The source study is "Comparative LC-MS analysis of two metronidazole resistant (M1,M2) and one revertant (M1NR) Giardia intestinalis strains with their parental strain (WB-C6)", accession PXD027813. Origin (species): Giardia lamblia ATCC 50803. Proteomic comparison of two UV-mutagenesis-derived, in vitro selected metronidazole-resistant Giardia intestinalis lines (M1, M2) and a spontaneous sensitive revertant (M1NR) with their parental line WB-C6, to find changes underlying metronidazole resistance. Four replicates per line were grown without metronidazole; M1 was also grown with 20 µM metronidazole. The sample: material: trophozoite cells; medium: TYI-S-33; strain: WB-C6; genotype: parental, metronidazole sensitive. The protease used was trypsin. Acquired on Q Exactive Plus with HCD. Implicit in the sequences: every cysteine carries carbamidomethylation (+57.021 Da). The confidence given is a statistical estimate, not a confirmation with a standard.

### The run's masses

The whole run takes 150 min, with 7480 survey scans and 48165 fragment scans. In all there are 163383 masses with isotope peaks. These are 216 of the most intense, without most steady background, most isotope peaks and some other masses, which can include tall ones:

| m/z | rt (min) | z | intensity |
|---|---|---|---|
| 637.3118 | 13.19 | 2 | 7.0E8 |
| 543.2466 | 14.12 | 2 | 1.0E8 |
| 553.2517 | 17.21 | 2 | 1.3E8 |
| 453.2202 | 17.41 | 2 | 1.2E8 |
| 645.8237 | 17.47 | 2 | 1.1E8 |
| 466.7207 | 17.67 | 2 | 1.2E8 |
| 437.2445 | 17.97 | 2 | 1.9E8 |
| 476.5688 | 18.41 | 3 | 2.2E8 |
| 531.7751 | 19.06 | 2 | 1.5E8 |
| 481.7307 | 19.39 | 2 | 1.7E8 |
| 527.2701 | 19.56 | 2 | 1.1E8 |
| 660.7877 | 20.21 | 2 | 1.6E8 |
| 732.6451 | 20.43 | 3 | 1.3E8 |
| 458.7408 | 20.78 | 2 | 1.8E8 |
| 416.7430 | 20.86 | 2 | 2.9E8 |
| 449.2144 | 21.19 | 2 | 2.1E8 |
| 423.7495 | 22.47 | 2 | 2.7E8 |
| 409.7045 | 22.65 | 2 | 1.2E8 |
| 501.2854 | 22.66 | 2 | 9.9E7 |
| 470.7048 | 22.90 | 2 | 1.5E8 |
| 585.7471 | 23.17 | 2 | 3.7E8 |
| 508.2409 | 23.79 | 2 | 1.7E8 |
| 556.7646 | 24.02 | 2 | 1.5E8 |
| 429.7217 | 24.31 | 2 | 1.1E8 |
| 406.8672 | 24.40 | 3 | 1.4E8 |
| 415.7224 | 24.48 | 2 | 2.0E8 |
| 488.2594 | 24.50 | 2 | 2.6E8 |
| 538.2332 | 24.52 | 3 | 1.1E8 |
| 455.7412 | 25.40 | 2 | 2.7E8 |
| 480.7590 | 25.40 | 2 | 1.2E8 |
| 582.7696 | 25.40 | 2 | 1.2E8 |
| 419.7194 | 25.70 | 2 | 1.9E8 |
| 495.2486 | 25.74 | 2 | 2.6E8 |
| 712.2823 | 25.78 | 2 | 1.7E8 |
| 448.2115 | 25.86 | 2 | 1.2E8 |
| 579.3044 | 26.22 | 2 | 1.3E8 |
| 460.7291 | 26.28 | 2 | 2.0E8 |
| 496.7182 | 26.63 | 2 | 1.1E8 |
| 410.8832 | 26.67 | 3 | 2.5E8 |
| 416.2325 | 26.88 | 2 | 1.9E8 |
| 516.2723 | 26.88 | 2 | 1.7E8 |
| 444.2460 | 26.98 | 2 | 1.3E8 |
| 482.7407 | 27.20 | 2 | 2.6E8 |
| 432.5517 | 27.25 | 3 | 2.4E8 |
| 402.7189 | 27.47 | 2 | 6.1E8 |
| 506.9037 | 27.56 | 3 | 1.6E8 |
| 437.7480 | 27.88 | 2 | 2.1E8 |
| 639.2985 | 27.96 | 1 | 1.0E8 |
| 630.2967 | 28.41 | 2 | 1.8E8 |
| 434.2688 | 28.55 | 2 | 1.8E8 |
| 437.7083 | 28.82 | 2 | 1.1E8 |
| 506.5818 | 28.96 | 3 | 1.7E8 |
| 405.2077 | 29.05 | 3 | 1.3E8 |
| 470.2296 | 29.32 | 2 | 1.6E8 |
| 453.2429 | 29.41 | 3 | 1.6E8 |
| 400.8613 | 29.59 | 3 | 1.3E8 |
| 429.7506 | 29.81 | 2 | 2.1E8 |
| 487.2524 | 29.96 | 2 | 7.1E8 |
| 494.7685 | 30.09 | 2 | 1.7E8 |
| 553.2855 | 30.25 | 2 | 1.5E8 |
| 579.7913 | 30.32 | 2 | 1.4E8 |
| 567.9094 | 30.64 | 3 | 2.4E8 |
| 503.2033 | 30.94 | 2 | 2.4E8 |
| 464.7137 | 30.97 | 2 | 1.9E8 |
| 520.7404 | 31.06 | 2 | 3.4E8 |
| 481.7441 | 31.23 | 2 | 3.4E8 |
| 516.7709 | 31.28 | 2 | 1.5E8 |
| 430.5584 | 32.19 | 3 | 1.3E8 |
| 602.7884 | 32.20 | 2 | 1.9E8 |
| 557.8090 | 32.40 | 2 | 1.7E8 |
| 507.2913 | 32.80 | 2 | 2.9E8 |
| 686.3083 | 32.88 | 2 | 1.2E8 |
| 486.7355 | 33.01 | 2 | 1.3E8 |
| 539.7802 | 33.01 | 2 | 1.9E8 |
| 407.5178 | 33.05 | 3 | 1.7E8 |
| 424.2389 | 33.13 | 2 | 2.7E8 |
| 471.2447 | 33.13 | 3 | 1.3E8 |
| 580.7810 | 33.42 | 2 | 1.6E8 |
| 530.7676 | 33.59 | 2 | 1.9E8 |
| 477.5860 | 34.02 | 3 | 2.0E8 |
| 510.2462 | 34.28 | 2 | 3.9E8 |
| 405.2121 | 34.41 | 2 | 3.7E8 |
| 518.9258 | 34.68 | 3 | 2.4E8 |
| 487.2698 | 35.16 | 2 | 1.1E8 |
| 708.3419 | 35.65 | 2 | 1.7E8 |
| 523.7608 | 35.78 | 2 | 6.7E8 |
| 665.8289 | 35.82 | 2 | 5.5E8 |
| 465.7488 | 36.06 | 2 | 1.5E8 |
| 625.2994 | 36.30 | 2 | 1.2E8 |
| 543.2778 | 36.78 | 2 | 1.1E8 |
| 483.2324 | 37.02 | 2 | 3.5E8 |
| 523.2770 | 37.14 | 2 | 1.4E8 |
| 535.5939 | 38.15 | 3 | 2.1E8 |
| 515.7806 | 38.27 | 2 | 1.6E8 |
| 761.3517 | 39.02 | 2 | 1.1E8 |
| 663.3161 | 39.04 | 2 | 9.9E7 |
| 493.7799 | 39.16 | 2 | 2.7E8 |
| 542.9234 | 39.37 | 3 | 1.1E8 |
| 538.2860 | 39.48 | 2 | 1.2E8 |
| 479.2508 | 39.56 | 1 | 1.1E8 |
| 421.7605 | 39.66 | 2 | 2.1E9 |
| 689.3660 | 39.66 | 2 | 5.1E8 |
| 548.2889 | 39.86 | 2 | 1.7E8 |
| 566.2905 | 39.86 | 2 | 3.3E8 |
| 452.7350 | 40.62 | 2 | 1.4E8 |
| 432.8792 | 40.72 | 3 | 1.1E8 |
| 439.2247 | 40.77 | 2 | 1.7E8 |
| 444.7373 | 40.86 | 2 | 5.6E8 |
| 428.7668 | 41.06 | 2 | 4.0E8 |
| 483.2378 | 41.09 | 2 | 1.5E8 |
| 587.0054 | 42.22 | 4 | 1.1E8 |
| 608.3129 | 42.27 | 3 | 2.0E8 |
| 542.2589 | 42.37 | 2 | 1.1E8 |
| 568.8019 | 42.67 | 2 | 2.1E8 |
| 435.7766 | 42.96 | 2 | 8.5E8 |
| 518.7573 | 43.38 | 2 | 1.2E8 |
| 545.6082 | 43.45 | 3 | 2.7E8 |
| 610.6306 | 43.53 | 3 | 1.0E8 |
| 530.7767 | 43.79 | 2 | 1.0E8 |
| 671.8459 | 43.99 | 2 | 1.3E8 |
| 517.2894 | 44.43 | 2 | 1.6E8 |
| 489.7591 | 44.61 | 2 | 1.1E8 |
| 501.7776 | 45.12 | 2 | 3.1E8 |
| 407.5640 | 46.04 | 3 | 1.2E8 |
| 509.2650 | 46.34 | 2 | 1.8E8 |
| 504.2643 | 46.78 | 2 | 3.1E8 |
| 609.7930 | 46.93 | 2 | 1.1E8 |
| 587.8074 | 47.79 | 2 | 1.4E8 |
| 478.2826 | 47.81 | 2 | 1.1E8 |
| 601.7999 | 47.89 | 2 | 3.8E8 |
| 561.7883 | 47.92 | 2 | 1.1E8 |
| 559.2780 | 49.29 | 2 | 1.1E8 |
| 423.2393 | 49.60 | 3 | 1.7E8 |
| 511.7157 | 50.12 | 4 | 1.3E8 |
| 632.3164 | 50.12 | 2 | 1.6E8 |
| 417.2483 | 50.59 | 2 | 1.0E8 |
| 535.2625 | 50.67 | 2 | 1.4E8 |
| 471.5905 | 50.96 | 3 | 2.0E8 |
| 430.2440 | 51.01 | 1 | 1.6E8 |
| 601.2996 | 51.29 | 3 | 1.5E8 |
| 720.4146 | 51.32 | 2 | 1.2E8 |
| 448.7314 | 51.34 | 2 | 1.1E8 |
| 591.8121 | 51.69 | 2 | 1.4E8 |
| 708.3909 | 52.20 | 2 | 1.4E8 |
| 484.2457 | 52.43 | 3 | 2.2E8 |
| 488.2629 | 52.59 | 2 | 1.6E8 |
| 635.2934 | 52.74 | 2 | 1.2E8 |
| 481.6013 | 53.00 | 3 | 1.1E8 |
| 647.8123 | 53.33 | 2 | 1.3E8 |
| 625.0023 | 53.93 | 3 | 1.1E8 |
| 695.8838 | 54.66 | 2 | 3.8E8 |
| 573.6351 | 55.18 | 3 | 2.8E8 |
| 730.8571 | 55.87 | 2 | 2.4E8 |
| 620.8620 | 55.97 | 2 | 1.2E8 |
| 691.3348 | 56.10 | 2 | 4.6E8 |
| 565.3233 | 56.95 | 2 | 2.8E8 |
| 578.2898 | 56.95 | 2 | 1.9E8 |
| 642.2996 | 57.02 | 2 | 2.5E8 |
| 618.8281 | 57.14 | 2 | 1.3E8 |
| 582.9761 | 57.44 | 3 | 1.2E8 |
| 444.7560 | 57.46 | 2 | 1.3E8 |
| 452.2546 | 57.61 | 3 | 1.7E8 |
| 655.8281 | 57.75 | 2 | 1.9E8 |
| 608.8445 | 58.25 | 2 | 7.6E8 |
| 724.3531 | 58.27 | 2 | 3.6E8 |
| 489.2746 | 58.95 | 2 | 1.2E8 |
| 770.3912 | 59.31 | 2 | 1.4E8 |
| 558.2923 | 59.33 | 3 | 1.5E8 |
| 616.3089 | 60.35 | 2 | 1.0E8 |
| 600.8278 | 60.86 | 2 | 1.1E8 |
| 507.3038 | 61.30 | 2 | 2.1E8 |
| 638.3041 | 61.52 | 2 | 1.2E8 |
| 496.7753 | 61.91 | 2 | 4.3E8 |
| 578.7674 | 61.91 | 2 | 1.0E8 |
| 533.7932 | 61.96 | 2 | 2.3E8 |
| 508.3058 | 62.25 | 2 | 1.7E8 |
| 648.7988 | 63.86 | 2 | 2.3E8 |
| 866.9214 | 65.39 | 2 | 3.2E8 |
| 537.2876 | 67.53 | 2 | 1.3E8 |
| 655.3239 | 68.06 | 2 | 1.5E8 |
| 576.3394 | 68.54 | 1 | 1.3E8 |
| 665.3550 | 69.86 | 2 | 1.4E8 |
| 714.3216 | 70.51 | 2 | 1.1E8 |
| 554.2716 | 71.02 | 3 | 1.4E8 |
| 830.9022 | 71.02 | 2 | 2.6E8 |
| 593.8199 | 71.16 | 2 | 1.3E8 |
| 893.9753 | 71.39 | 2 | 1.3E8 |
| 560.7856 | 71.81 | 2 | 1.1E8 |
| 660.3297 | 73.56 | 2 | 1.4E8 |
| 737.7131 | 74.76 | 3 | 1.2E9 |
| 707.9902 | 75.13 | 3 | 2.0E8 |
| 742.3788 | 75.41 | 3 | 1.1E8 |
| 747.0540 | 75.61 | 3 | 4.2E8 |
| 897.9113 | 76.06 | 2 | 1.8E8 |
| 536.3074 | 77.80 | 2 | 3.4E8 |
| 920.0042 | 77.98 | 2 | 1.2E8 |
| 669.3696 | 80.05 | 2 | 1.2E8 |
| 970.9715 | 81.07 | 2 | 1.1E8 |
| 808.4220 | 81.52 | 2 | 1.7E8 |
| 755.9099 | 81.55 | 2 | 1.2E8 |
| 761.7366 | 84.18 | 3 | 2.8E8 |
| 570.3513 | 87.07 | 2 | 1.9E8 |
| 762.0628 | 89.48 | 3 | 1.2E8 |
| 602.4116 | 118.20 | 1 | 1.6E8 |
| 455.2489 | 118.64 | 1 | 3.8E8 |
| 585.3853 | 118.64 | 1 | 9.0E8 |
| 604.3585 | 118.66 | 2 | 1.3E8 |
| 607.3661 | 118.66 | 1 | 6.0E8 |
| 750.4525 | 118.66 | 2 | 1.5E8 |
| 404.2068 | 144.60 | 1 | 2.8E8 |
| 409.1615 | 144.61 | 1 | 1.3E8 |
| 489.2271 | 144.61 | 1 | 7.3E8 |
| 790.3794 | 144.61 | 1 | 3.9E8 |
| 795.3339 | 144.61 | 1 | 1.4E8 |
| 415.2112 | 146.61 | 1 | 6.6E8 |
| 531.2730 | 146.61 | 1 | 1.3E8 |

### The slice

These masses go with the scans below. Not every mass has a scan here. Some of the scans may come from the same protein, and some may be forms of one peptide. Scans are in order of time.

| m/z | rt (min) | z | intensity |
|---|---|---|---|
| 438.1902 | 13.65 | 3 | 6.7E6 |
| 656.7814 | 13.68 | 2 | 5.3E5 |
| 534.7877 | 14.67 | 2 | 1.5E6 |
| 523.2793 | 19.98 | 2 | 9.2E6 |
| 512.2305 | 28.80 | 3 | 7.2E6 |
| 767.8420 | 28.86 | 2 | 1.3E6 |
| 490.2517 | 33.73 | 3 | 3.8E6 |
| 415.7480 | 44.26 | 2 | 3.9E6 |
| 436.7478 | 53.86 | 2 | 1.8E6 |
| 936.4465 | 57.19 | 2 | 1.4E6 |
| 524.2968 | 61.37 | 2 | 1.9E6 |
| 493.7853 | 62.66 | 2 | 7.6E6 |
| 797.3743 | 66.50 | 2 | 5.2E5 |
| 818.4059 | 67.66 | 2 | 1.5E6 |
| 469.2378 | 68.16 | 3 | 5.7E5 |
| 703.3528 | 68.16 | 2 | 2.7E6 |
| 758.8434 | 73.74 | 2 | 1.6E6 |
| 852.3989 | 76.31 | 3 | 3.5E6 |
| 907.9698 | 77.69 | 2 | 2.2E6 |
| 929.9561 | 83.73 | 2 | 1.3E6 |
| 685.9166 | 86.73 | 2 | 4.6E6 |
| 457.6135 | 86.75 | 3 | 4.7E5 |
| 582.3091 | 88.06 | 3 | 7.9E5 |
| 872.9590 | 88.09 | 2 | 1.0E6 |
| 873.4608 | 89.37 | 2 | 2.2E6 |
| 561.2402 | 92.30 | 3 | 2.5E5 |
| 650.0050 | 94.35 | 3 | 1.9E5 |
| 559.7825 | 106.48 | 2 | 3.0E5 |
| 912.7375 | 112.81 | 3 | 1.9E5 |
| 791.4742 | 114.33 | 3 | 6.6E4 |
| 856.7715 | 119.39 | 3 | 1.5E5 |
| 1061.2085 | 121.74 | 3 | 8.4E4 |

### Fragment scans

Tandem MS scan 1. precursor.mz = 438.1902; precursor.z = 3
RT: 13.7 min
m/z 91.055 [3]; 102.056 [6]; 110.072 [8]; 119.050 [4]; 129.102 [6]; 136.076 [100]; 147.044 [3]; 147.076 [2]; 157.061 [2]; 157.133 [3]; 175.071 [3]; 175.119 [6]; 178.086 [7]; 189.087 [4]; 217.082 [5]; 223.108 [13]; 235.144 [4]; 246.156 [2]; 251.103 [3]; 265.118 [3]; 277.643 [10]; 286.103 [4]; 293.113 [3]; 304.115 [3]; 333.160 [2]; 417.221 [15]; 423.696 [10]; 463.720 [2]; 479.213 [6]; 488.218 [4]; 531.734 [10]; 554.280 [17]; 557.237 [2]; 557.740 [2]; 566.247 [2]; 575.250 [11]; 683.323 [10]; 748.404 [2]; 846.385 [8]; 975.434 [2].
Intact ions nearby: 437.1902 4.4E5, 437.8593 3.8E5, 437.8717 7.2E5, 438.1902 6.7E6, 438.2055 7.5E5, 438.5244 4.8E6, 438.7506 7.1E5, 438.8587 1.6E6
Putative peptide: YSSEYEHGNAR - 0.99
Protein: Uncharacterized protein (GL50803_0017468, A0A644FBV3)
Peak labels: imm. E 102.056, imm. H 110.072, imm. Y 136.076, internal SS-CO 147.076, internal SS-H2O 157.061, internal SS 175.071, y1+ 175.119, internal SE-CO 189.087, internal SE 217.082, a2+ 223.108, y2+ 246.156, b2+ 251.103, internal EY-CO 265.118, y5++ 277.643, internal SSE-H2O 286.103, internal EY 293.113, internal SSE 304.115, y6-H2O++ 333.160, y4+ 417.221, y7++ 423.696, y8-H2O++ 479.213, y8++ 488.218, y9++ 531.734, y5+ 554.280, y10-H2O++ 566.247, y10++ 575.250, y6+ 683.323, y7+ 846.385, y8+ 975.434

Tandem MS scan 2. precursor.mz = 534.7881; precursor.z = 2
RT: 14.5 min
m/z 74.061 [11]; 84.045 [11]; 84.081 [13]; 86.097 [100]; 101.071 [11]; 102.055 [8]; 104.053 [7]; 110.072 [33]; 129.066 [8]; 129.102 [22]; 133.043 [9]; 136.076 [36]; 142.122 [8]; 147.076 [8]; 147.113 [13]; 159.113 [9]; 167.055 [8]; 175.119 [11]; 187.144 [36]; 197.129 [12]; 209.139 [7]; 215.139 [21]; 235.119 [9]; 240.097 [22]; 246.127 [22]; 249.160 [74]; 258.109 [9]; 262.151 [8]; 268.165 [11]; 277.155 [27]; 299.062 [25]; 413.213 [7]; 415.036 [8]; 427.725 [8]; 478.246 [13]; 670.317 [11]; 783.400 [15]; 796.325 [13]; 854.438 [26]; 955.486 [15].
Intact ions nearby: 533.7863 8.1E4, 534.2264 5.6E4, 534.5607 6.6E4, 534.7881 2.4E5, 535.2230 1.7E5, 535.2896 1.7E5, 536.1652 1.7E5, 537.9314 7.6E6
Putative peptide: ITALEQHEK - 0.99
Protein: Uncharacterized protein (GL50803_008854, A8BCE6)
Peak labels: imm. T 74.061, imm. E-H2O 84.045, imm. K-NH3 84.081, imm. L/I 86.097, imm. Q 101.071, imm. E 102.055, imm. H 110.072, y1-H2O+ 129.102, y1+ 147.113, a2+ 187.144, b2-H2O+ 197.129, b2+ 215.139, internal EQ-H2O 240.097, internal EQ 258.109, b3-H2O+ 268.165, y3+ 413.213, y7++ 427.725, y8++ 478.246, y5+ 670.317, y6+ 783.400, y7+ 854.438, y8+ 955.486

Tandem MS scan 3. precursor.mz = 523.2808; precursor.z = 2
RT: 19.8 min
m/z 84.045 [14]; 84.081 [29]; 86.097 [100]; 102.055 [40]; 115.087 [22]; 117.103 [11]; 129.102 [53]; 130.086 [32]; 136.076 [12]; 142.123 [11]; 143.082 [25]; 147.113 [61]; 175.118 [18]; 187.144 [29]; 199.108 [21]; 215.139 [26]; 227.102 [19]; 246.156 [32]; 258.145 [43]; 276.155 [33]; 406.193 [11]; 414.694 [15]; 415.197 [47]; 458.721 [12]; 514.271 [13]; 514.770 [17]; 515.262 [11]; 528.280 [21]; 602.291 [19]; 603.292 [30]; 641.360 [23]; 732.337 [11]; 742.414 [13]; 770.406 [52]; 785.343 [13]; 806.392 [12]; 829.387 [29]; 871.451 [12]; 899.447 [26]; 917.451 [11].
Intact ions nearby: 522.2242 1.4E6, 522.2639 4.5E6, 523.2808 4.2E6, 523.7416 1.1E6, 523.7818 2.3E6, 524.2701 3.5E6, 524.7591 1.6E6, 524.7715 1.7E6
Putative peptide: RIEELEEK - 0.99
Protein: Uncharacterized protein (GL50803_008854, A8BCE6)
Peak labels: imm. E-H2O 84.045, imm. K-NH3 84.081, imm. L/I 86.097, imm. E 102.055, y1-H2O+ 129.102, y1-NH3+ 130.086, y1+ 147.113, y2-H2O+ 258.145, y2+ 276.155, parent-H2O++ 514.271, parent-NH3++ 514.770, b4+ 528.280, b5+ 641.360, a6+ 742.414, b6+ 770.406, a7+ 871.451, b7+ 899.447

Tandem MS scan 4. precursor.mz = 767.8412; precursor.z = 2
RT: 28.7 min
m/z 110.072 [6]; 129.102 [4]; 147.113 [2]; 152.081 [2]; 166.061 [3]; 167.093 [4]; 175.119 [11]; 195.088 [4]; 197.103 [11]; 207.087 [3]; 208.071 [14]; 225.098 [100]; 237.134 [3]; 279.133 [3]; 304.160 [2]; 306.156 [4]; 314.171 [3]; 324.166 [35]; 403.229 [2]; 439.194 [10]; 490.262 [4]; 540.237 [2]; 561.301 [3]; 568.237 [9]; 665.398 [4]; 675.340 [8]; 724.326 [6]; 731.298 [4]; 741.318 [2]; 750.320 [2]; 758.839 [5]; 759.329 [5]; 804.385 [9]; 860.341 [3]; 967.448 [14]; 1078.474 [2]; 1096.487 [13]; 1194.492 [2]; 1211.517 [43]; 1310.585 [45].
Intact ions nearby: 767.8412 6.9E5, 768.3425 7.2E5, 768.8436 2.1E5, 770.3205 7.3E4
Putative peptide: SHVDEYENASVER - 0.99
Protein: 20S proteasome alpha subunit 6 (GL50803_007962, A8BG76)
Peak labels: imm. H 110.072, y1+ 175.119, a2+ 197.103, b2-H2O+ 207.087, b2+ 225.098, internal HV 237.134, y2+ 304.160, b3-H2O+ 306.156, b3+ 324.166, y3+ 403.229, b4+ 439.194, y4+ 490.262, y9-NH3++ 540.237, y5+ 561.301, b5+ 568.237, y6+ 675.340, y12++ 724.326, b6+ 731.298, parent-H2O++ 758.839, parent-NH3++ 759.329, y7+ 804.385, b7+ 860.341, y8+ 967.448, y9-H2O+ 1078.474, y9+ 1096.487, y10-NH3+ 1194.492, y10+ 1211.517, y11+ 1310.585

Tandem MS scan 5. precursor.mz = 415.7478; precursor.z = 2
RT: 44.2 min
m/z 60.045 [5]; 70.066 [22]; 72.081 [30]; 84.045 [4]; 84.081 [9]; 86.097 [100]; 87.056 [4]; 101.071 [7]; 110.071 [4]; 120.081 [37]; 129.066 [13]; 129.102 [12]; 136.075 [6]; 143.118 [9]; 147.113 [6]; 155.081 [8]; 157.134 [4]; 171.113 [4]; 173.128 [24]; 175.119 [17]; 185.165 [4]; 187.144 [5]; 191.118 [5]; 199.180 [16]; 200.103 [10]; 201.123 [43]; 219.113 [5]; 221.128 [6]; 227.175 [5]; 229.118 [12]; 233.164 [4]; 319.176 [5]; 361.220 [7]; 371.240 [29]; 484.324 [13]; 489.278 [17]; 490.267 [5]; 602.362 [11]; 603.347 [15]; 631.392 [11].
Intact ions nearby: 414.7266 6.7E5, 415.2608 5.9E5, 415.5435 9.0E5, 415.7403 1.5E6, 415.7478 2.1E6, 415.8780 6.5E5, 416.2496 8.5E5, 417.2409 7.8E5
Putative peptide: AGAFIPVR - 0.99
Protein: Uncharacterized protein (GL50803_008854, A8BCE6)
Peak labels: imm. P 70.066, imm. V 72.081, imm. L/I 86.097, a2+ 101.071, imm. F 120.081, b2+ 129.066, y1+ 175.119, internal AF-CO 191.118, b3+ 200.103, internal AF 219.113, y3+ 371.240, y4+ 484.324, y5+ 631.392

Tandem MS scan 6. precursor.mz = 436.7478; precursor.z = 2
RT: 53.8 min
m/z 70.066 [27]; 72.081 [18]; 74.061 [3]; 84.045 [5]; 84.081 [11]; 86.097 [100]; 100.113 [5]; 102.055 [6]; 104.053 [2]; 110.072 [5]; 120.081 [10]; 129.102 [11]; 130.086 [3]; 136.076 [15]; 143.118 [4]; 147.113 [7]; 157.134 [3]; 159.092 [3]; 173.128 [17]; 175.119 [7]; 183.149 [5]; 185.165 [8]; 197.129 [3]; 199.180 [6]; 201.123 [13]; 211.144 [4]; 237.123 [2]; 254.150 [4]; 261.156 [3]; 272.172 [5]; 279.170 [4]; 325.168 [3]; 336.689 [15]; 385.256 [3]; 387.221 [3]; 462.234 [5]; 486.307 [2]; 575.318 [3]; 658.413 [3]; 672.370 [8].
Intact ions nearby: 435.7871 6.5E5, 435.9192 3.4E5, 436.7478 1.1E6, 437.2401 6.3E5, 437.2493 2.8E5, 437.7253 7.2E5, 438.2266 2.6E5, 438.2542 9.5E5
Putative peptide: LSPLWEK - 0.95
Protein: Uncharacterized protein (GL50803_0014712, A0A644F2N0)
Peak labels: imm. P 70.066, imm. E-H2O 84.045, imm. K-NH3 84.081, imm. L/I 86.097, imm. E 102.055, y1-H2O+ 129.102, y1-NH3+ 130.086, y1+ 147.113, imm. W 159.092, a2+ 173.128, internal PL-CO 183.149, b2+ 201.123, internal PL 211.144, y5++ 336.689, y3+ 462.234, y4+ 575.318, y5+ 672.370

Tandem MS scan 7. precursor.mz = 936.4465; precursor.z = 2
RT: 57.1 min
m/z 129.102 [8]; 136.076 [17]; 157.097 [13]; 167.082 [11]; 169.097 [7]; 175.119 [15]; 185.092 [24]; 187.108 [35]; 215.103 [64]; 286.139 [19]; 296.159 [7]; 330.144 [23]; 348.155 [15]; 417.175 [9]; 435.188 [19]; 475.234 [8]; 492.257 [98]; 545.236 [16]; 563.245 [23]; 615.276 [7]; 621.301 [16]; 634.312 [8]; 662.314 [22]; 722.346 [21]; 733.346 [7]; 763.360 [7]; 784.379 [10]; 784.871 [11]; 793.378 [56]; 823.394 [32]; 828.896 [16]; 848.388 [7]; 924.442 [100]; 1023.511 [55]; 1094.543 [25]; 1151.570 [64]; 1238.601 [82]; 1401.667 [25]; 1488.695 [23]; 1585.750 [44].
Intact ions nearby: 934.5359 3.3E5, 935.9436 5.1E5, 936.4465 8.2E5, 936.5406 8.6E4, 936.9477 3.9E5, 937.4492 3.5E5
Putative peptide: DVAPSYSGAVTTTEPGYR isolated at M+1 - 0.99
Protein: Uncharacterized protein (GL50803_0017468, A0A644FBV3)
Peak labels: imm. Y 136.076, internal PS-CO 157.097, internal PS-H2O 167.082, internal AP 169.097, y1+ 175.119, internal PS 185.092, a2+ 187.108, b2+ 215.103, b3+ 286.139, internal PSY-H2O 330.144, internal PSY 348.155, internal PSYS 435.188, y4-NH3+ 475.234, y4+ 492.257, internal PSYSGA 563.245, b6-H2O+ 615.276, y5+ 621.301, y6+ 722.346, y15-H2O++ 784.379, y15-NH3++ 784.871, y15++ 793.378, y7+ 823.394, y16++ 828.896, y8+ 924.442, y9+ 1023.511, y10+ 1094.543, y11+ 1151.570, y12+ 1238.601, y13+ 1401.667, y14+ 1488.695, y15+ 1585.750

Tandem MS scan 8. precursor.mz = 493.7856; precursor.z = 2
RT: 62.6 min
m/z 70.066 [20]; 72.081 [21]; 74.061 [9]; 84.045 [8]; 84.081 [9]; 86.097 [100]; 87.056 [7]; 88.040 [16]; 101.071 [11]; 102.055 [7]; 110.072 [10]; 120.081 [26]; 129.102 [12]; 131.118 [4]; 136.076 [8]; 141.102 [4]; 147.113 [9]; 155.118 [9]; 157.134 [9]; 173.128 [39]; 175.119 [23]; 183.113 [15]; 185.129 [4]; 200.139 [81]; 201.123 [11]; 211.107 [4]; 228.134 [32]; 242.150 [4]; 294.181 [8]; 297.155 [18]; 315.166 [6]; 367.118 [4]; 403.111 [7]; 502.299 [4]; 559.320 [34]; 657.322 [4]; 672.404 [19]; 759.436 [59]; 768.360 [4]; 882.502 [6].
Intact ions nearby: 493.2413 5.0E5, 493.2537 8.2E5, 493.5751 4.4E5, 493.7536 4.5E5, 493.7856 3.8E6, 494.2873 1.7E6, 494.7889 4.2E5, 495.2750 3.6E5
Putative peptide: NLSIGVLDR - 0.99
Protein: 20S proteasome alpha subunit 6 (GL50803_007962, A8BG76)
Peak labels: imm. V 72.081, imm. L/I 86.097, a1+ 87.056, imm. D 88.040, internal LS-CO 173.128, y1+ 175.119, internal LS-H2O 183.113, a2+ 200.139, internal LS 201.123, b2-NH3+ 211.107, b2+ 228.134, b3-H2O+ 297.155, b3+ 315.166, y4+ 502.299, y5+ 559.320, y6+ 672.404, y7+ 759.436

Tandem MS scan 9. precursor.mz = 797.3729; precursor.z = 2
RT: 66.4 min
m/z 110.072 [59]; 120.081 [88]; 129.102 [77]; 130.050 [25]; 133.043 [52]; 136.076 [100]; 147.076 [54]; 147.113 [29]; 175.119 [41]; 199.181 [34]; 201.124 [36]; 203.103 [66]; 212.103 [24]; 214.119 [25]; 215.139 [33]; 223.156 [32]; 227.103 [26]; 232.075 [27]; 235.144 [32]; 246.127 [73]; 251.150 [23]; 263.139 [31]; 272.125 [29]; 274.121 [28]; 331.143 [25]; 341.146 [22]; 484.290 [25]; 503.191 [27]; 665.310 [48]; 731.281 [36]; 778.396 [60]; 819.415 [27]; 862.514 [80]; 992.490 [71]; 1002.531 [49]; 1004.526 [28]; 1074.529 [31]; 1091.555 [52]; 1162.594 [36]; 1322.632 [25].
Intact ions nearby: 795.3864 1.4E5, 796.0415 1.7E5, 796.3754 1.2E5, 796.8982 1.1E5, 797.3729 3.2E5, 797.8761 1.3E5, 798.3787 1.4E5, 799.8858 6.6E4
Putative peptide: DGVCAVDVISSASDAK - 0.90
Protein: Uncharacterized protein (GL50803_006448, A8B460)
Peak labels: y1-H2O+ 129.102, imm. C(cam) 133.043, y1+ 147.113, y2-NH3+ 201.124, b3+ 272.125, internal VCA 331.143, b5+ 503.191, y7+ 665.310, y8+ 778.396, y10+ 992.490, y11-NH3+ 1074.529, y11+ 1091.555, y12+ 1162.594, y13+ 1322.632

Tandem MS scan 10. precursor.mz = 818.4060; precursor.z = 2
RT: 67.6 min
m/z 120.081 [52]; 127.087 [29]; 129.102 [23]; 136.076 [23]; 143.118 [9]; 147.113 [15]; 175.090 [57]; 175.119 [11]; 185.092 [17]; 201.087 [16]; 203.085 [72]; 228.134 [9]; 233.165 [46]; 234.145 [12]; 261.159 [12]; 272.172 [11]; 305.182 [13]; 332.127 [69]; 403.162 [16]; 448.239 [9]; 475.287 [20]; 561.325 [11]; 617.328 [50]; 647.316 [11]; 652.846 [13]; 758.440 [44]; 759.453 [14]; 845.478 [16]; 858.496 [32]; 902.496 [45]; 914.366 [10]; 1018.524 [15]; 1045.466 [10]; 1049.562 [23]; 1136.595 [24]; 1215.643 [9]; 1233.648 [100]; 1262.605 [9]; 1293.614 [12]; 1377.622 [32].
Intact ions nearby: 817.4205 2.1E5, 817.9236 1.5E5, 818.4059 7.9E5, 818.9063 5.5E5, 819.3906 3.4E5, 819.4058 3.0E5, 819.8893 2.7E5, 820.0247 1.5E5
Putative peptide: AMEAPSFGSPSVGLASK - 0.99
Protein: 20S proteasome alpha subunit 6 (GL50803_007962, A8BG76)
Peak labels: imm. F 120.081, y1-H2O+ 129.102, y1+ 147.113, a2+ 175.090, internal PS 185.092, internal EA 201.087, b2+ 203.085, y2+ 234.145, y3+ 305.182, b3+ 332.127, b4+ 403.162, y5+ 475.287, y13++ 617.328, y14++ 652.846, y8+ 758.440, y9+ 845.478, y10+ 902.496, y11+ 1049.562, y12+ 1136.595, y13-H2O+ 1215.643, y13+ 1233.648

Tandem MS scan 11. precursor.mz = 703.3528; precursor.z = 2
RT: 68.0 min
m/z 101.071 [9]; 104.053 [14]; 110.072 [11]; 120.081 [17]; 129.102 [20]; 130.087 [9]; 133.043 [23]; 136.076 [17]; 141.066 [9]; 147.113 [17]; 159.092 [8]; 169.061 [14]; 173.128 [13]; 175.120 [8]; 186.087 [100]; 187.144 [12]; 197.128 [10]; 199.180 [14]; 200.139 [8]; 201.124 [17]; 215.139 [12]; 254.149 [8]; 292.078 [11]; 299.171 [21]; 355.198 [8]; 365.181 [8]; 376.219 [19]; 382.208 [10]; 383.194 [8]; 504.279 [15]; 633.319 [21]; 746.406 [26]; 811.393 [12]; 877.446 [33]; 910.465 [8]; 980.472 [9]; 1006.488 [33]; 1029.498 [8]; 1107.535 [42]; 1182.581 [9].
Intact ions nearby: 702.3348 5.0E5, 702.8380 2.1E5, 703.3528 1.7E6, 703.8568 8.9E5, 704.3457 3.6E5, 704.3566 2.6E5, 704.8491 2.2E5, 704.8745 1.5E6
Putative peptide: ANLTEMLEQTQK - 0.99
Protein: Uncharacterized protein (GL50803_008854, A8BCE6)
Peak labels: imm. Q 101.071, imm. M 104.053, y1-H2O+ 129.102, y1-NH3+ 130.087, y1+ 147.113, b2-NH3+ 169.061, b2+ 186.087, internal LT-CO 187.144, internal LT-H2O 197.128, internal LT 215.139, b3+ 299.171, y3+ 376.219, b4-H2O+ 382.208, b4-NH3+ 383.194, y4+ 504.279, y5+ 633.319, y6+ 746.406, y7+ 877.446, y8+ 1006.488, y9+ 1107.535

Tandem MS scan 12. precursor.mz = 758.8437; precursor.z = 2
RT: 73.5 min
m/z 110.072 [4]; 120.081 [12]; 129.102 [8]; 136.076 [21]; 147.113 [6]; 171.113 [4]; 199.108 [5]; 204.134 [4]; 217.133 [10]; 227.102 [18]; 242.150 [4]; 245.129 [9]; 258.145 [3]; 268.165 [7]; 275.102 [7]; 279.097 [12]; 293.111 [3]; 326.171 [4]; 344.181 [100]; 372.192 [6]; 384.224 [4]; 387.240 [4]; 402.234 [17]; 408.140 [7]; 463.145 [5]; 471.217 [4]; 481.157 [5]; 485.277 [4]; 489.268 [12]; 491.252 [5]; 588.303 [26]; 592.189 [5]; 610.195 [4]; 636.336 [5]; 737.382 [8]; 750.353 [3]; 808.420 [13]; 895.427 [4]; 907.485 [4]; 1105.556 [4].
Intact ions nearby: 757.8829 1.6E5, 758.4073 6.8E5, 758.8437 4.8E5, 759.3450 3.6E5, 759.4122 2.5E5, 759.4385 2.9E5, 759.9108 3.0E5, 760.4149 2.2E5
Putative peptide: [+42.0106]-SYDSDVATFSPTGK - 0.99
Protein: 20S proteasome alpha subunit 6 (GL50803_007962, A8BG76)
Peak labels: imm. F 120.081, y1-H2O+ 129.102, imm. Y 136.076, y1+ 147.113, y2+ 204.134, b2-H2O+ 275.102, b2+ 293.111, y4-H2O+ 384.224, y4+ 402.234, b3+ 408.140, internal YDSD 481.157, y5+ 489.268, b5-H2O+ 592.189, b5+ 610.195, y6+ 636.336, y7+ 737.382, y8+ 808.420, y9+ 907.485

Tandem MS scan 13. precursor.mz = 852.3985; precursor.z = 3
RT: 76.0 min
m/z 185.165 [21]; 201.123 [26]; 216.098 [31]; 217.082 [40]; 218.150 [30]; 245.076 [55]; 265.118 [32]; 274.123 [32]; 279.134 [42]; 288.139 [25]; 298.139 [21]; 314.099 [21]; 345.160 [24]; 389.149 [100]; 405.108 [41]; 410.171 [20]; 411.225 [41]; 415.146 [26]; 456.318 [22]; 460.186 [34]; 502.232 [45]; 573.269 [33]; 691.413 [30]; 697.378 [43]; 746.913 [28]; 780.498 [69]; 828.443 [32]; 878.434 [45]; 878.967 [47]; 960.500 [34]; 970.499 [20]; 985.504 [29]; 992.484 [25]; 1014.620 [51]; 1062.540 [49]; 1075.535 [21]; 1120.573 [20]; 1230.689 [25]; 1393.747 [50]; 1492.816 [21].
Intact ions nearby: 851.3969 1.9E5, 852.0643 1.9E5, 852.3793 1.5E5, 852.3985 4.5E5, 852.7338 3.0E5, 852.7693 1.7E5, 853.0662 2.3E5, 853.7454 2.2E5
Putative peptide: DECTEYTYVYDTPHPVGPLVAK isolated at M+1 - 0.99
Protein: 20S proteasome alpha subunit 6 (GL50803_007962, A8BG76)
Peak labels: y2-NH3+ 201.123, a2+ 217.082, y2+ 218.150, b2+ 245.076, internal YT 265.118, b3+ 405.108, y13++ 697.378, y14++ 746.913, y8+ 780.498, y15++ 828.443, y16++ 878.967, y17++ 960.500, y19++ 1075.535, y12+ 1230.689, y13+ 1393.747, y14+ 1492.816

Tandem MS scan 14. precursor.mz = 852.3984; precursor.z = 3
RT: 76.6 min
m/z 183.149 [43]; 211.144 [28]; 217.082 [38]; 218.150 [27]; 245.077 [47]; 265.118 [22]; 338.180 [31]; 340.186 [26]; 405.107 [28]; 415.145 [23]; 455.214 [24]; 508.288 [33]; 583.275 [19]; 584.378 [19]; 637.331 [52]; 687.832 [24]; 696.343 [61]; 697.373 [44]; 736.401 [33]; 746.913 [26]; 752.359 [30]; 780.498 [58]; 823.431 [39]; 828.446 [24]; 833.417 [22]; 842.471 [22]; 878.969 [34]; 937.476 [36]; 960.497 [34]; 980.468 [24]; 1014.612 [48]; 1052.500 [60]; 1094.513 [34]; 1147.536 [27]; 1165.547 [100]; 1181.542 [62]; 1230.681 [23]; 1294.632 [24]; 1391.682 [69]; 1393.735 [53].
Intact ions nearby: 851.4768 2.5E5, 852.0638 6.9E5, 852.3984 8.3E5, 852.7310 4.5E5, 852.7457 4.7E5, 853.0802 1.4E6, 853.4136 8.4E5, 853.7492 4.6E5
Putative peptide: DECTEYTYVYDTPHPVGPLVAK isolated at M+1 - 0.99
Protein: 20S proteasome alpha subunit 6 (GL50803_007962, A8BG76)
Peak labels: a2+ 217.082, y2+ 218.150, b2+ 245.077, b3+ 405.107, y6+ 584.378, y13++ 697.373, y14++ 746.913, y8+ 780.498, y15++ 828.446, y16++ 878.969, y17++ 960.497, y10+ 1014.612, y12+ 1230.681, y13+ 1393.735

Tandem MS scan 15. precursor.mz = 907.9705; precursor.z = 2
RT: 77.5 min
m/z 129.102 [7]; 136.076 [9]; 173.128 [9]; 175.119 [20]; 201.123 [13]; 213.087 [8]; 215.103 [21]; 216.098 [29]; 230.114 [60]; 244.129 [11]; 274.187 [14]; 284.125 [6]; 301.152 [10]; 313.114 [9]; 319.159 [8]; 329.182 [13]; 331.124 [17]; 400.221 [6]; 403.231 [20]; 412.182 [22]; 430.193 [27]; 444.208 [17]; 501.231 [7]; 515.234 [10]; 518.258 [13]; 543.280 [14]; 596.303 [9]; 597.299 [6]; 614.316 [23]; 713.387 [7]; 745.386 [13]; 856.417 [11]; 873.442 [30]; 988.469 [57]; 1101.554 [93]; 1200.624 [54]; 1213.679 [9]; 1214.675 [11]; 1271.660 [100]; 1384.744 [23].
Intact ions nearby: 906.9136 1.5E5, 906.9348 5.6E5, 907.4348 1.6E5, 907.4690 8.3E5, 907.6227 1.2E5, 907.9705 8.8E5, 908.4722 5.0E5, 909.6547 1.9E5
Putative peptide: VDSQIAVLDQNIDEVR isolated at M+1 - 0.99
Protein: Uncharacterized protein (GL50803_008854, A8BCE6)
Peak labels: y1+ 175.119, b2+ 215.103, internal SQ 216.098, y2+ 274.187, b3-H2O+ 284.125, internal DSQ-H2O 313.114, internal SQI 329.182, internal DSQ 331.124, internal SQIA 400.221, y3+ 403.231, b4-H2O+ 412.182, b4+ 430.193, internal DSQI 444.208, y4-NH3+ 501.231, y4+ 518.258, b5+ 543.280, b6-H2O+ 596.303, b6+ 614.316, b7+ 713.387, y6+ 745.386, y7-NH3+ 856.417, y7+ 873.442, y8+ 988.469, y9+ 1101.554, y10+ 1200.624, y11+ 1271.660, y12+ 1384.744

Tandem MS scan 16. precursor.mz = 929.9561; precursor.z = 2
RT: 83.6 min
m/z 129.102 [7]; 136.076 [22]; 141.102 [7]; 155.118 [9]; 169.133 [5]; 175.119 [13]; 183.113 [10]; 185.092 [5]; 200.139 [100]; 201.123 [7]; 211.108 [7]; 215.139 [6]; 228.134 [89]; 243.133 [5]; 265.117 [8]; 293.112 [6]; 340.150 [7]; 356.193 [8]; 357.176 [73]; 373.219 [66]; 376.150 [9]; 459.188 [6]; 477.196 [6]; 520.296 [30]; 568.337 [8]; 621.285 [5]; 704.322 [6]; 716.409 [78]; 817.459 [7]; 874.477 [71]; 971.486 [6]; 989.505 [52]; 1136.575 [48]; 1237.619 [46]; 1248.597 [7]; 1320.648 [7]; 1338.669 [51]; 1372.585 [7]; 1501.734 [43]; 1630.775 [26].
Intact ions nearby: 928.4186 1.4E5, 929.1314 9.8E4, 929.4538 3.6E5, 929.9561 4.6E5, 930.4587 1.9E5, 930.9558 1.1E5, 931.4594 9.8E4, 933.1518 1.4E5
Putative peptide: NIEYTTFDGTPVFPTR isolated at M+1 - 0.99
Protein: Uncharacterized protein (GL50803_008854, A8BCE6)
Peak labels: imm. Y 136.076, y1+ 175.119, a2+ 200.139, b2-NH3+ 211.108, internal IE-CO 215.139, b2+ 228.134, internal IE 243.133, internal YT 265.117, internal EY 293.112, b3-NH3+ 340.150, y3-NH3+ 356.193, b3+ 357.176, y3+ 373.219, b5+ 621.285, b6-H2O+ 704.322, y6+ 716.409, y7+ 817.459, y8+ 874.477, y9-H2O+ 971.486, y9+ 989.505, y10+ 1136.575, y11+ 1237.619, y12-H2O+ 1320.648, y12+ 1338.669, y13+ 1501.734, y14+ 1630.775

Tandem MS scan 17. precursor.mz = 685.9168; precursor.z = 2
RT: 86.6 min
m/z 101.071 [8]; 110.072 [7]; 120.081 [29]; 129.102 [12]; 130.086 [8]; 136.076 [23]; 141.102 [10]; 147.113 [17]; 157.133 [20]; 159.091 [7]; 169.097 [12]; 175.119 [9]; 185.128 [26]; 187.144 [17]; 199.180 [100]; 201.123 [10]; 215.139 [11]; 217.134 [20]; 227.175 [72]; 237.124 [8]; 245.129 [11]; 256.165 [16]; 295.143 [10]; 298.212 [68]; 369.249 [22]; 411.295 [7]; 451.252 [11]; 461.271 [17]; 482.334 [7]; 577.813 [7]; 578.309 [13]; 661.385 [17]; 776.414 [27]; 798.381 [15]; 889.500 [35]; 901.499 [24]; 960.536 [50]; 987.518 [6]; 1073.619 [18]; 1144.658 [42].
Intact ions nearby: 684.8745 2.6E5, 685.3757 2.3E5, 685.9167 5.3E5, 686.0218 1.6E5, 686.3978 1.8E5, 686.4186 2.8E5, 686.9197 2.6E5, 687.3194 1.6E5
Putative peptide: LIALALDSLGTGVK - 0.99
Protein: 20S proteasome alpha subunit 6 (GL50803_007962, A8BG76)
Peak labels: y1-H2O+ 129.102, y1-NH3+ 130.086, y1+ 147.113, internal IA-CO 157.133, internal IA 185.128, a2+ 199.180, internal SL 201.123, b2+ 227.175, internal ALA 256.165, b3+ 298.212, internal IALA 369.249, b4+ 411.295, y5+ 461.271, b5+ 482.334, y7+ 661.385, y8+ 776.414, y9+ 889.500, y10+ 960.536, y11+ 1073.619, y12+ 1144.658

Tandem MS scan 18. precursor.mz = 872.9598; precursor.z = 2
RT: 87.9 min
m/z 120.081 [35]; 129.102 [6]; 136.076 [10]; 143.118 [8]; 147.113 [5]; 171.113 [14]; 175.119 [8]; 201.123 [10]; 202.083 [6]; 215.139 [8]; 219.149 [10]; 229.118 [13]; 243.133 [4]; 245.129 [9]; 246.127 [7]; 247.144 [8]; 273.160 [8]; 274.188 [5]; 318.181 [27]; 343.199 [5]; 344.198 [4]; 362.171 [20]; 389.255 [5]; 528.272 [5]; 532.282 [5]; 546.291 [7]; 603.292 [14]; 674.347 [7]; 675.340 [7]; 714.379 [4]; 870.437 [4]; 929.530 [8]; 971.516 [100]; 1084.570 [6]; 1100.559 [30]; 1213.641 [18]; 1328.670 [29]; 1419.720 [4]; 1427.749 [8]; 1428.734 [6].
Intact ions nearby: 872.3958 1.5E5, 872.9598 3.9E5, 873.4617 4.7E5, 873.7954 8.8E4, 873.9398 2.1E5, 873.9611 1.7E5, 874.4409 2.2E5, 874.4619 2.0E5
Putative peptide: not identified

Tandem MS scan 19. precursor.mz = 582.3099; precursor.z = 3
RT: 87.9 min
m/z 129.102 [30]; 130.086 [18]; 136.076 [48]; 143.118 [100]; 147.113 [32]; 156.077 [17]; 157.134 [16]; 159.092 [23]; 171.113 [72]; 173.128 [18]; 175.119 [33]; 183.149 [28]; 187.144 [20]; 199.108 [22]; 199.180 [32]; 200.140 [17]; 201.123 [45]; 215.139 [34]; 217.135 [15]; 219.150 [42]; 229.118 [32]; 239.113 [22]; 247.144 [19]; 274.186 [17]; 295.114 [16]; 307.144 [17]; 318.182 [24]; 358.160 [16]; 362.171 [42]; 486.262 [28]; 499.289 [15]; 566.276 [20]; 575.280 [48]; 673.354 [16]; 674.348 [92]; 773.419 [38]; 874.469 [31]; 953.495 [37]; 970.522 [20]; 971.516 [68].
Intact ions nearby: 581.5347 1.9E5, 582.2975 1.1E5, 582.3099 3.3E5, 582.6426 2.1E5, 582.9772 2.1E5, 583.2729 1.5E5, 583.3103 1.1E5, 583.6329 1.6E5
Putative peptide: ALILDMVSQELDELR - 0.20; alternatively PTSSLITKPNETEAQK isolated at M+1 - 0.10
Another sequence also explains some of the peaks.
Protein: Uncharacterized protein (GSB_153471, V6TV39), if the peptide is right
Peak labels (top candidate): a2+ 157.134, y1+ 175.119, b9-H2O+ 953.495, b9+ 971.516

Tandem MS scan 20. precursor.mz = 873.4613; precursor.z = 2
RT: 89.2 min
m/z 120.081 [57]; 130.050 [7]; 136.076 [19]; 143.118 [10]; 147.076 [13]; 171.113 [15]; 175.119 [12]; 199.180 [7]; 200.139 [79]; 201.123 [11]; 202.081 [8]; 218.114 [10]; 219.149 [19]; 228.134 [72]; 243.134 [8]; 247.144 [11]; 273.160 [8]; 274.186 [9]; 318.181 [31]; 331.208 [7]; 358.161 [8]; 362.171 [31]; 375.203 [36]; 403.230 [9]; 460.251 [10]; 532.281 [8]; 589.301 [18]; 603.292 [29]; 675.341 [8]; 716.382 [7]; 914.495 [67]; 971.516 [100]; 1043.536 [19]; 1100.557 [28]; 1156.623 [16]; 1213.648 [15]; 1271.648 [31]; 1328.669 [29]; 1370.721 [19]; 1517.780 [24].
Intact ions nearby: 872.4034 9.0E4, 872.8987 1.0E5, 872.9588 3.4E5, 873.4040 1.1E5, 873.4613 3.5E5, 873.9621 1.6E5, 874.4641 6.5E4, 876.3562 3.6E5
Putative peptide: no reliable match

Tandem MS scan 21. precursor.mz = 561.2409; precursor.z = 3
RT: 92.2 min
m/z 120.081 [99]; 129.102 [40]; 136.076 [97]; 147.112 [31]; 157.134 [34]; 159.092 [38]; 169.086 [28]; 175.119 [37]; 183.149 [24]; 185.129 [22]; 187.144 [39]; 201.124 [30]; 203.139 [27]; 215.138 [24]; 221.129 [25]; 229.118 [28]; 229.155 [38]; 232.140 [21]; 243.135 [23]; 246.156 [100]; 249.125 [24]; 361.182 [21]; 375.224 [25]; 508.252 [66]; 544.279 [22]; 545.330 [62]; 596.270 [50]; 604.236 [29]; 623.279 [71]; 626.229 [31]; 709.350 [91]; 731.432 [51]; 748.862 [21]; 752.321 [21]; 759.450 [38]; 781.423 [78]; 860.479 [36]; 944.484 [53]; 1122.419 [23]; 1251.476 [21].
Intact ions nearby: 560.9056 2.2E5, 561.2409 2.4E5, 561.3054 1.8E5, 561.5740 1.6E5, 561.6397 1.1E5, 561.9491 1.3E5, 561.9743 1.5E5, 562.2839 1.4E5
Putative peptide: not identified

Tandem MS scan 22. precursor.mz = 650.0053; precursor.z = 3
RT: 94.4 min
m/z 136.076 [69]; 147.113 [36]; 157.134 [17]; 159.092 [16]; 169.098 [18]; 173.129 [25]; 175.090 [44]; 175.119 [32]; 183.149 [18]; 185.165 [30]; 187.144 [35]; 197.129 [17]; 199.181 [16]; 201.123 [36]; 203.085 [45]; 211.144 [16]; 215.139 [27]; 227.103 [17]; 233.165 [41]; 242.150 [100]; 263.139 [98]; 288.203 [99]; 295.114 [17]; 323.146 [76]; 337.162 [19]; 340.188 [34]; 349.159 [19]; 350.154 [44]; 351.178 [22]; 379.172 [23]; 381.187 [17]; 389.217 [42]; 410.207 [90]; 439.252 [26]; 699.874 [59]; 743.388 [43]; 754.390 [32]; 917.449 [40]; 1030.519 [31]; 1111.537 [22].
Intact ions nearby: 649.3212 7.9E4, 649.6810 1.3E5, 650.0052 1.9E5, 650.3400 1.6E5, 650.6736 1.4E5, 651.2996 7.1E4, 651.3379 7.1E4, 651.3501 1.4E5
Putative peptide: MAFISPGTLLYHDVDLR - 0.99
Protein: Uncharacterized protein (GL50803_008854, A8BCE6)
Peak labels: imm. Y 136.076, a2+ 175.090, y1+ 175.119, b2+ 203.085, y2+ 288.203, b3+ 350.154, y12++ 699.874, y13++ 743.388, y6+ 754.390, y7+ 917.449

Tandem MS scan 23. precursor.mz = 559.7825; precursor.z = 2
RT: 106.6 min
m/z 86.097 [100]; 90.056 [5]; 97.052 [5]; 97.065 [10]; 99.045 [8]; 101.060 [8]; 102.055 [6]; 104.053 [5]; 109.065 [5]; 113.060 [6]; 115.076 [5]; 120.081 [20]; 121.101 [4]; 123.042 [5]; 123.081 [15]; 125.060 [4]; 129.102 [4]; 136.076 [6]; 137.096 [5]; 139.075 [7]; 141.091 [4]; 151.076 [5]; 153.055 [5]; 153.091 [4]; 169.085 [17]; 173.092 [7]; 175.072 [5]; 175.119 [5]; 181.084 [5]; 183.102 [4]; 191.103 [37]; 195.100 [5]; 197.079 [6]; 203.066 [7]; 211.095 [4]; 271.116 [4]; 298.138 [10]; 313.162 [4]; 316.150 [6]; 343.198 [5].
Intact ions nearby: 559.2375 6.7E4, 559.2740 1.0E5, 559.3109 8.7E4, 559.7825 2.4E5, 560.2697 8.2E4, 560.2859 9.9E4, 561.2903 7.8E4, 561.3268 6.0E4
Putative peptide: DSLAEELGLTA - 0.35
Protein: Uncharacterized protein (GL50803_0017468, A0A644FBV3), if the peptide is right
Peak labels: imm. L/I 86.097, y1+ 90.056, imm. E 102.055, y2-H2O+ 173.092, a2+ 175.072, y2+ 191.103, b2+ 203.066, b3-H2O+ 298.138, b3+ 316.150, y4-H2O+ 343.198

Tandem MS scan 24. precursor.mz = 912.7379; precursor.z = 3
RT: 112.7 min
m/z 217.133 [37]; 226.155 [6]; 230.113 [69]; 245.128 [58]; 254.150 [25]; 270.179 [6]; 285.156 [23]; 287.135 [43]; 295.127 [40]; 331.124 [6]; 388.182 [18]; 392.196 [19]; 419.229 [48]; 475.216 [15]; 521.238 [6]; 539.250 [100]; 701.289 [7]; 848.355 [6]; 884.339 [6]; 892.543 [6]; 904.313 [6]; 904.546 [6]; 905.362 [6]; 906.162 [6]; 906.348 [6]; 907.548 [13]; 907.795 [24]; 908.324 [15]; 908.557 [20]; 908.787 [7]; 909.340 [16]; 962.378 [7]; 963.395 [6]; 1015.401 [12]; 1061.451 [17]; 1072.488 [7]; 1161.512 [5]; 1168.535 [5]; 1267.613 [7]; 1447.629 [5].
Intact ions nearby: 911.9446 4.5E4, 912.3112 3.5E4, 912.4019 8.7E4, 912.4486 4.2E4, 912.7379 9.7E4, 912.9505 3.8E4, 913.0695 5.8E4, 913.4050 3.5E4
Putative peptide: unidentified

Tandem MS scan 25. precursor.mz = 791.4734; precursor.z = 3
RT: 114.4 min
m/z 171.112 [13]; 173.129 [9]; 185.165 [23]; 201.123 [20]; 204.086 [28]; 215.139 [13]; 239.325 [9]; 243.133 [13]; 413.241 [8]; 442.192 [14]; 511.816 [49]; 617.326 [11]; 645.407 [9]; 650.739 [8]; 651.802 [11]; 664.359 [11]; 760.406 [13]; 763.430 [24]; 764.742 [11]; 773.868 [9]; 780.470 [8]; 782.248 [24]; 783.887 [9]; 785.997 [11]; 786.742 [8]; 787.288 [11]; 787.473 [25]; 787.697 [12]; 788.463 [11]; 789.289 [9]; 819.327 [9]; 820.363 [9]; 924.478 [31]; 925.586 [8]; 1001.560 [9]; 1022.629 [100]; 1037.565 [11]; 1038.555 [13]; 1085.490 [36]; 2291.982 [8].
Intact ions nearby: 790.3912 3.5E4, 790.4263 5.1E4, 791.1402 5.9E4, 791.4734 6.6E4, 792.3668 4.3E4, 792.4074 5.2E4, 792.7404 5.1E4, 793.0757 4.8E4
Putative peptide: VIDASNPLGGLIVVPPEQIVVLK isolated at M+2 - 0.60
Protein: Uncharacterized protein (GL50803_0014712, A0A644F2N0), if the peptide is right
Peak labels: a2+ 185.165, y9++ 511.816, b10+ 924.478, y8+ 925.586, y9+ 1022.629, b11+ 1037.565

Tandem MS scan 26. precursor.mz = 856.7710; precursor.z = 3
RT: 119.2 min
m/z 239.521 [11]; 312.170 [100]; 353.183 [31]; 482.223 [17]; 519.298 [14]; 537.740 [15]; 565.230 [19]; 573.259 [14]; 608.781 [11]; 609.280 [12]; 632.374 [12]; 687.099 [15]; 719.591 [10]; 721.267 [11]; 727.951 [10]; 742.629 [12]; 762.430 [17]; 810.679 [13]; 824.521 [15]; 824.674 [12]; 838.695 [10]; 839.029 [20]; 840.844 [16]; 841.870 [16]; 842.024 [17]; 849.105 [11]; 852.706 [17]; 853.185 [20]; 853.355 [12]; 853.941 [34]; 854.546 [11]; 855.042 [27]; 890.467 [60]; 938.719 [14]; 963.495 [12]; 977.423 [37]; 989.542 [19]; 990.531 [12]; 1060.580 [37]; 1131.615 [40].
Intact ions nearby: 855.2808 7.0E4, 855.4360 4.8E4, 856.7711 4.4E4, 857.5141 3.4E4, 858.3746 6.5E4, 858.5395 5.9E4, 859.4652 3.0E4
Putative peptide: unidentified

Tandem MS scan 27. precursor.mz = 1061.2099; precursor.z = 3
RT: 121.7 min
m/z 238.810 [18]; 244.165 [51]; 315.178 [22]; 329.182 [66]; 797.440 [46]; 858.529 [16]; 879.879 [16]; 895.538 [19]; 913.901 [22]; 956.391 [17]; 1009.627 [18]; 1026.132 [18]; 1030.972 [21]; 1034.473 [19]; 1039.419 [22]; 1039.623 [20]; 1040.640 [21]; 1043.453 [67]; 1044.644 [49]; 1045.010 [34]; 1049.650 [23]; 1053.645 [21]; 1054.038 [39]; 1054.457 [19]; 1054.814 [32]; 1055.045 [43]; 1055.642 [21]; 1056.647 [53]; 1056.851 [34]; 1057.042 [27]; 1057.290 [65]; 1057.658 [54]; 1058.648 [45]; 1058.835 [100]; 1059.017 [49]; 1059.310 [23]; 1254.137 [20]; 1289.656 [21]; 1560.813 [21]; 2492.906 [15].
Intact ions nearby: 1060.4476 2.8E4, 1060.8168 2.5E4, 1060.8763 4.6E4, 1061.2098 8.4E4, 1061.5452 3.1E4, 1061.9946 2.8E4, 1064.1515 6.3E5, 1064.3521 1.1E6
Putative peptide: TNLFQALDSQMQEINAQLTVHPDIEVPK isolated at M+2 - 0.60
Protein: Uncharacterized protein (GL50803_0017468, A0A644FBV3), if the peptide is right
Peak labels: y2+ 244.165, b3+ 329.182, y7+ 797.440, y14+ 1560.813

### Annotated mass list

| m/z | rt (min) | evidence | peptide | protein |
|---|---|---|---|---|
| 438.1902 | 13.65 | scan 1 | YSSEYEHGNAR | Uncharacterized protein (A0A644FBV3) |
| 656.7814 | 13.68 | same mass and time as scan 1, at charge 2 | YSSEYEHGNAR | Uncharacterized protein (A0A644FBV3) |
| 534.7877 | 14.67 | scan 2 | ITALEQHEK | Uncharacterized protein (A8BCE6) |
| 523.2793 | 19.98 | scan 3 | RIEELEEK | Uncharacterized protein (A8BCE6) |
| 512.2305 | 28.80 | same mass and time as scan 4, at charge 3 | SHVDEYENASVER | 20S proteasome alpha subunit 6 (A8BG76) |
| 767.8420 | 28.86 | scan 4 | SHVDEYENASVER | 20S proteasome alpha subunit 6 (A8BG76) |
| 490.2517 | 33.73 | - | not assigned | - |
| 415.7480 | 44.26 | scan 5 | AGAFIPVR | Uncharacterized protein (A8BCE6) |
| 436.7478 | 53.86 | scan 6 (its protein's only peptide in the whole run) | LSPLWEK | Uncharacterized protein (A0A644F2N0) (rests on one peptide) |
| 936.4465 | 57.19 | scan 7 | DVAPSYSGAVTTTEPGYR isolated at M+1 | Uncharacterized protein (A0A644FBV3) |
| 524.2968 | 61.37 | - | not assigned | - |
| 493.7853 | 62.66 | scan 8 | NLSIGVLDR | 20S proteasome alpha subunit 6 (A8BG76) |
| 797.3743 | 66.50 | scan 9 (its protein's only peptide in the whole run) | DGVCAVDVISSASDAK | Uncharacterized protein (A8B460) (rests on one peptide) |
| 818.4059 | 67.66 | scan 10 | AMEAPSFGSPSVGLASK | 20S proteasome alpha subunit 6 (A8BG76) |
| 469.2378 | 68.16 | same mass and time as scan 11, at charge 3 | ANLTEMLEQTQK | Uncharacterized protein (A8BCE6) |
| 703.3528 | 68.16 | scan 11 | ANLTEMLEQTQK | Uncharacterized protein (A8BCE6) |
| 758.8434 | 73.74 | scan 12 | [+42.0106]-SYDSDVATFSPTGK | 20S proteasome alpha subunit 6 (A8BG76) |
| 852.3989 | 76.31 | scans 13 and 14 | DECTEYTYVYDTPHPVGPLVAK isolated at M+1 | 20S proteasome alpha subunit 6 (A8BG76) |
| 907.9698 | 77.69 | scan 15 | VDSQIAVLDQNIDEVR isolated at M+1 | Uncharacterized protein (A8BCE6) |
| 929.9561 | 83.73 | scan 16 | NIEYTTFDGTPVFPTR isolated at M+1 | Uncharacterized protein (A8BCE6) |
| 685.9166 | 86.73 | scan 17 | LIALALDSLGTGVK | 20S proteasome alpha subunit 6 (A8BG76) |
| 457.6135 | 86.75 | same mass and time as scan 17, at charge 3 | LIALALDSLGTGVK | 20S proteasome alpha subunit 6 (A8BG76) |
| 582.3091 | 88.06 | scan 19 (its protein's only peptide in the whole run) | ALILDMVSQELDELR (only a guess) | Uncharacterized protein (V6TV39), if the peptide is right (rests on one peptide) |
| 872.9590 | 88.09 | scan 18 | not assigned | - |
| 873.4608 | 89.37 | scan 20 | not assigned | - |
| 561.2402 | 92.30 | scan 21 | not assigned | - |
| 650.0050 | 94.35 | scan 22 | MAFISPGTLLYHDVDLR | Uncharacterized protein (A8BCE6) |
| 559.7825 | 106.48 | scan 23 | DSLAEELGLTA (only a guess) | Uncharacterized protein (A0A644FBV3), if the peptide is right |
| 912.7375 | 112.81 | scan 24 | not assigned | - |
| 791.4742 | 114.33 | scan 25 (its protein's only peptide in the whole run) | VIDASNPLGGLIVVPPEQIVVLK isolated at M+2 (uncertain) | Uncharacterized protein (A0A644F2N0), if the peptide is right (rests on one peptide) |
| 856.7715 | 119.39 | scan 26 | not assigned | - |
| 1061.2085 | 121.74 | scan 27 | TNLFQALDSQMQEINAQLTVHPDIEVPK isolated at M+2 (uncertain) | Uncharacterized protein (A0A644FBV3), if the peptide is right |

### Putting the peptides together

- Scans 1 and 7: 2 peptides of Uncharacterized protein (GL50803_0017468, A0A644FBV3). These scans cover residues 130-147 and 248-258 of its 293 residues. Scans 23 and 27 may belong here too.
- Scans 2, 3, 5, 11, 15, 16 and 22: 7 peptides of Uncharacterized protein (GL50803_008854, A8BCE6). These scans cover residues 64-80, 111-118, 235-250, 453-460, 473-484, 515-523 and 543-558 of its 638 residues.
- Scans 4, 8, 10, 12, 13, 14 and 17: 6 peptides of 20S proteasome alpha subunit 6 (GL50803_007962, A8BG76). These scans cover residues 2-15, 22-38, 87-108, 175-201 and 209-217 of its 255 residues.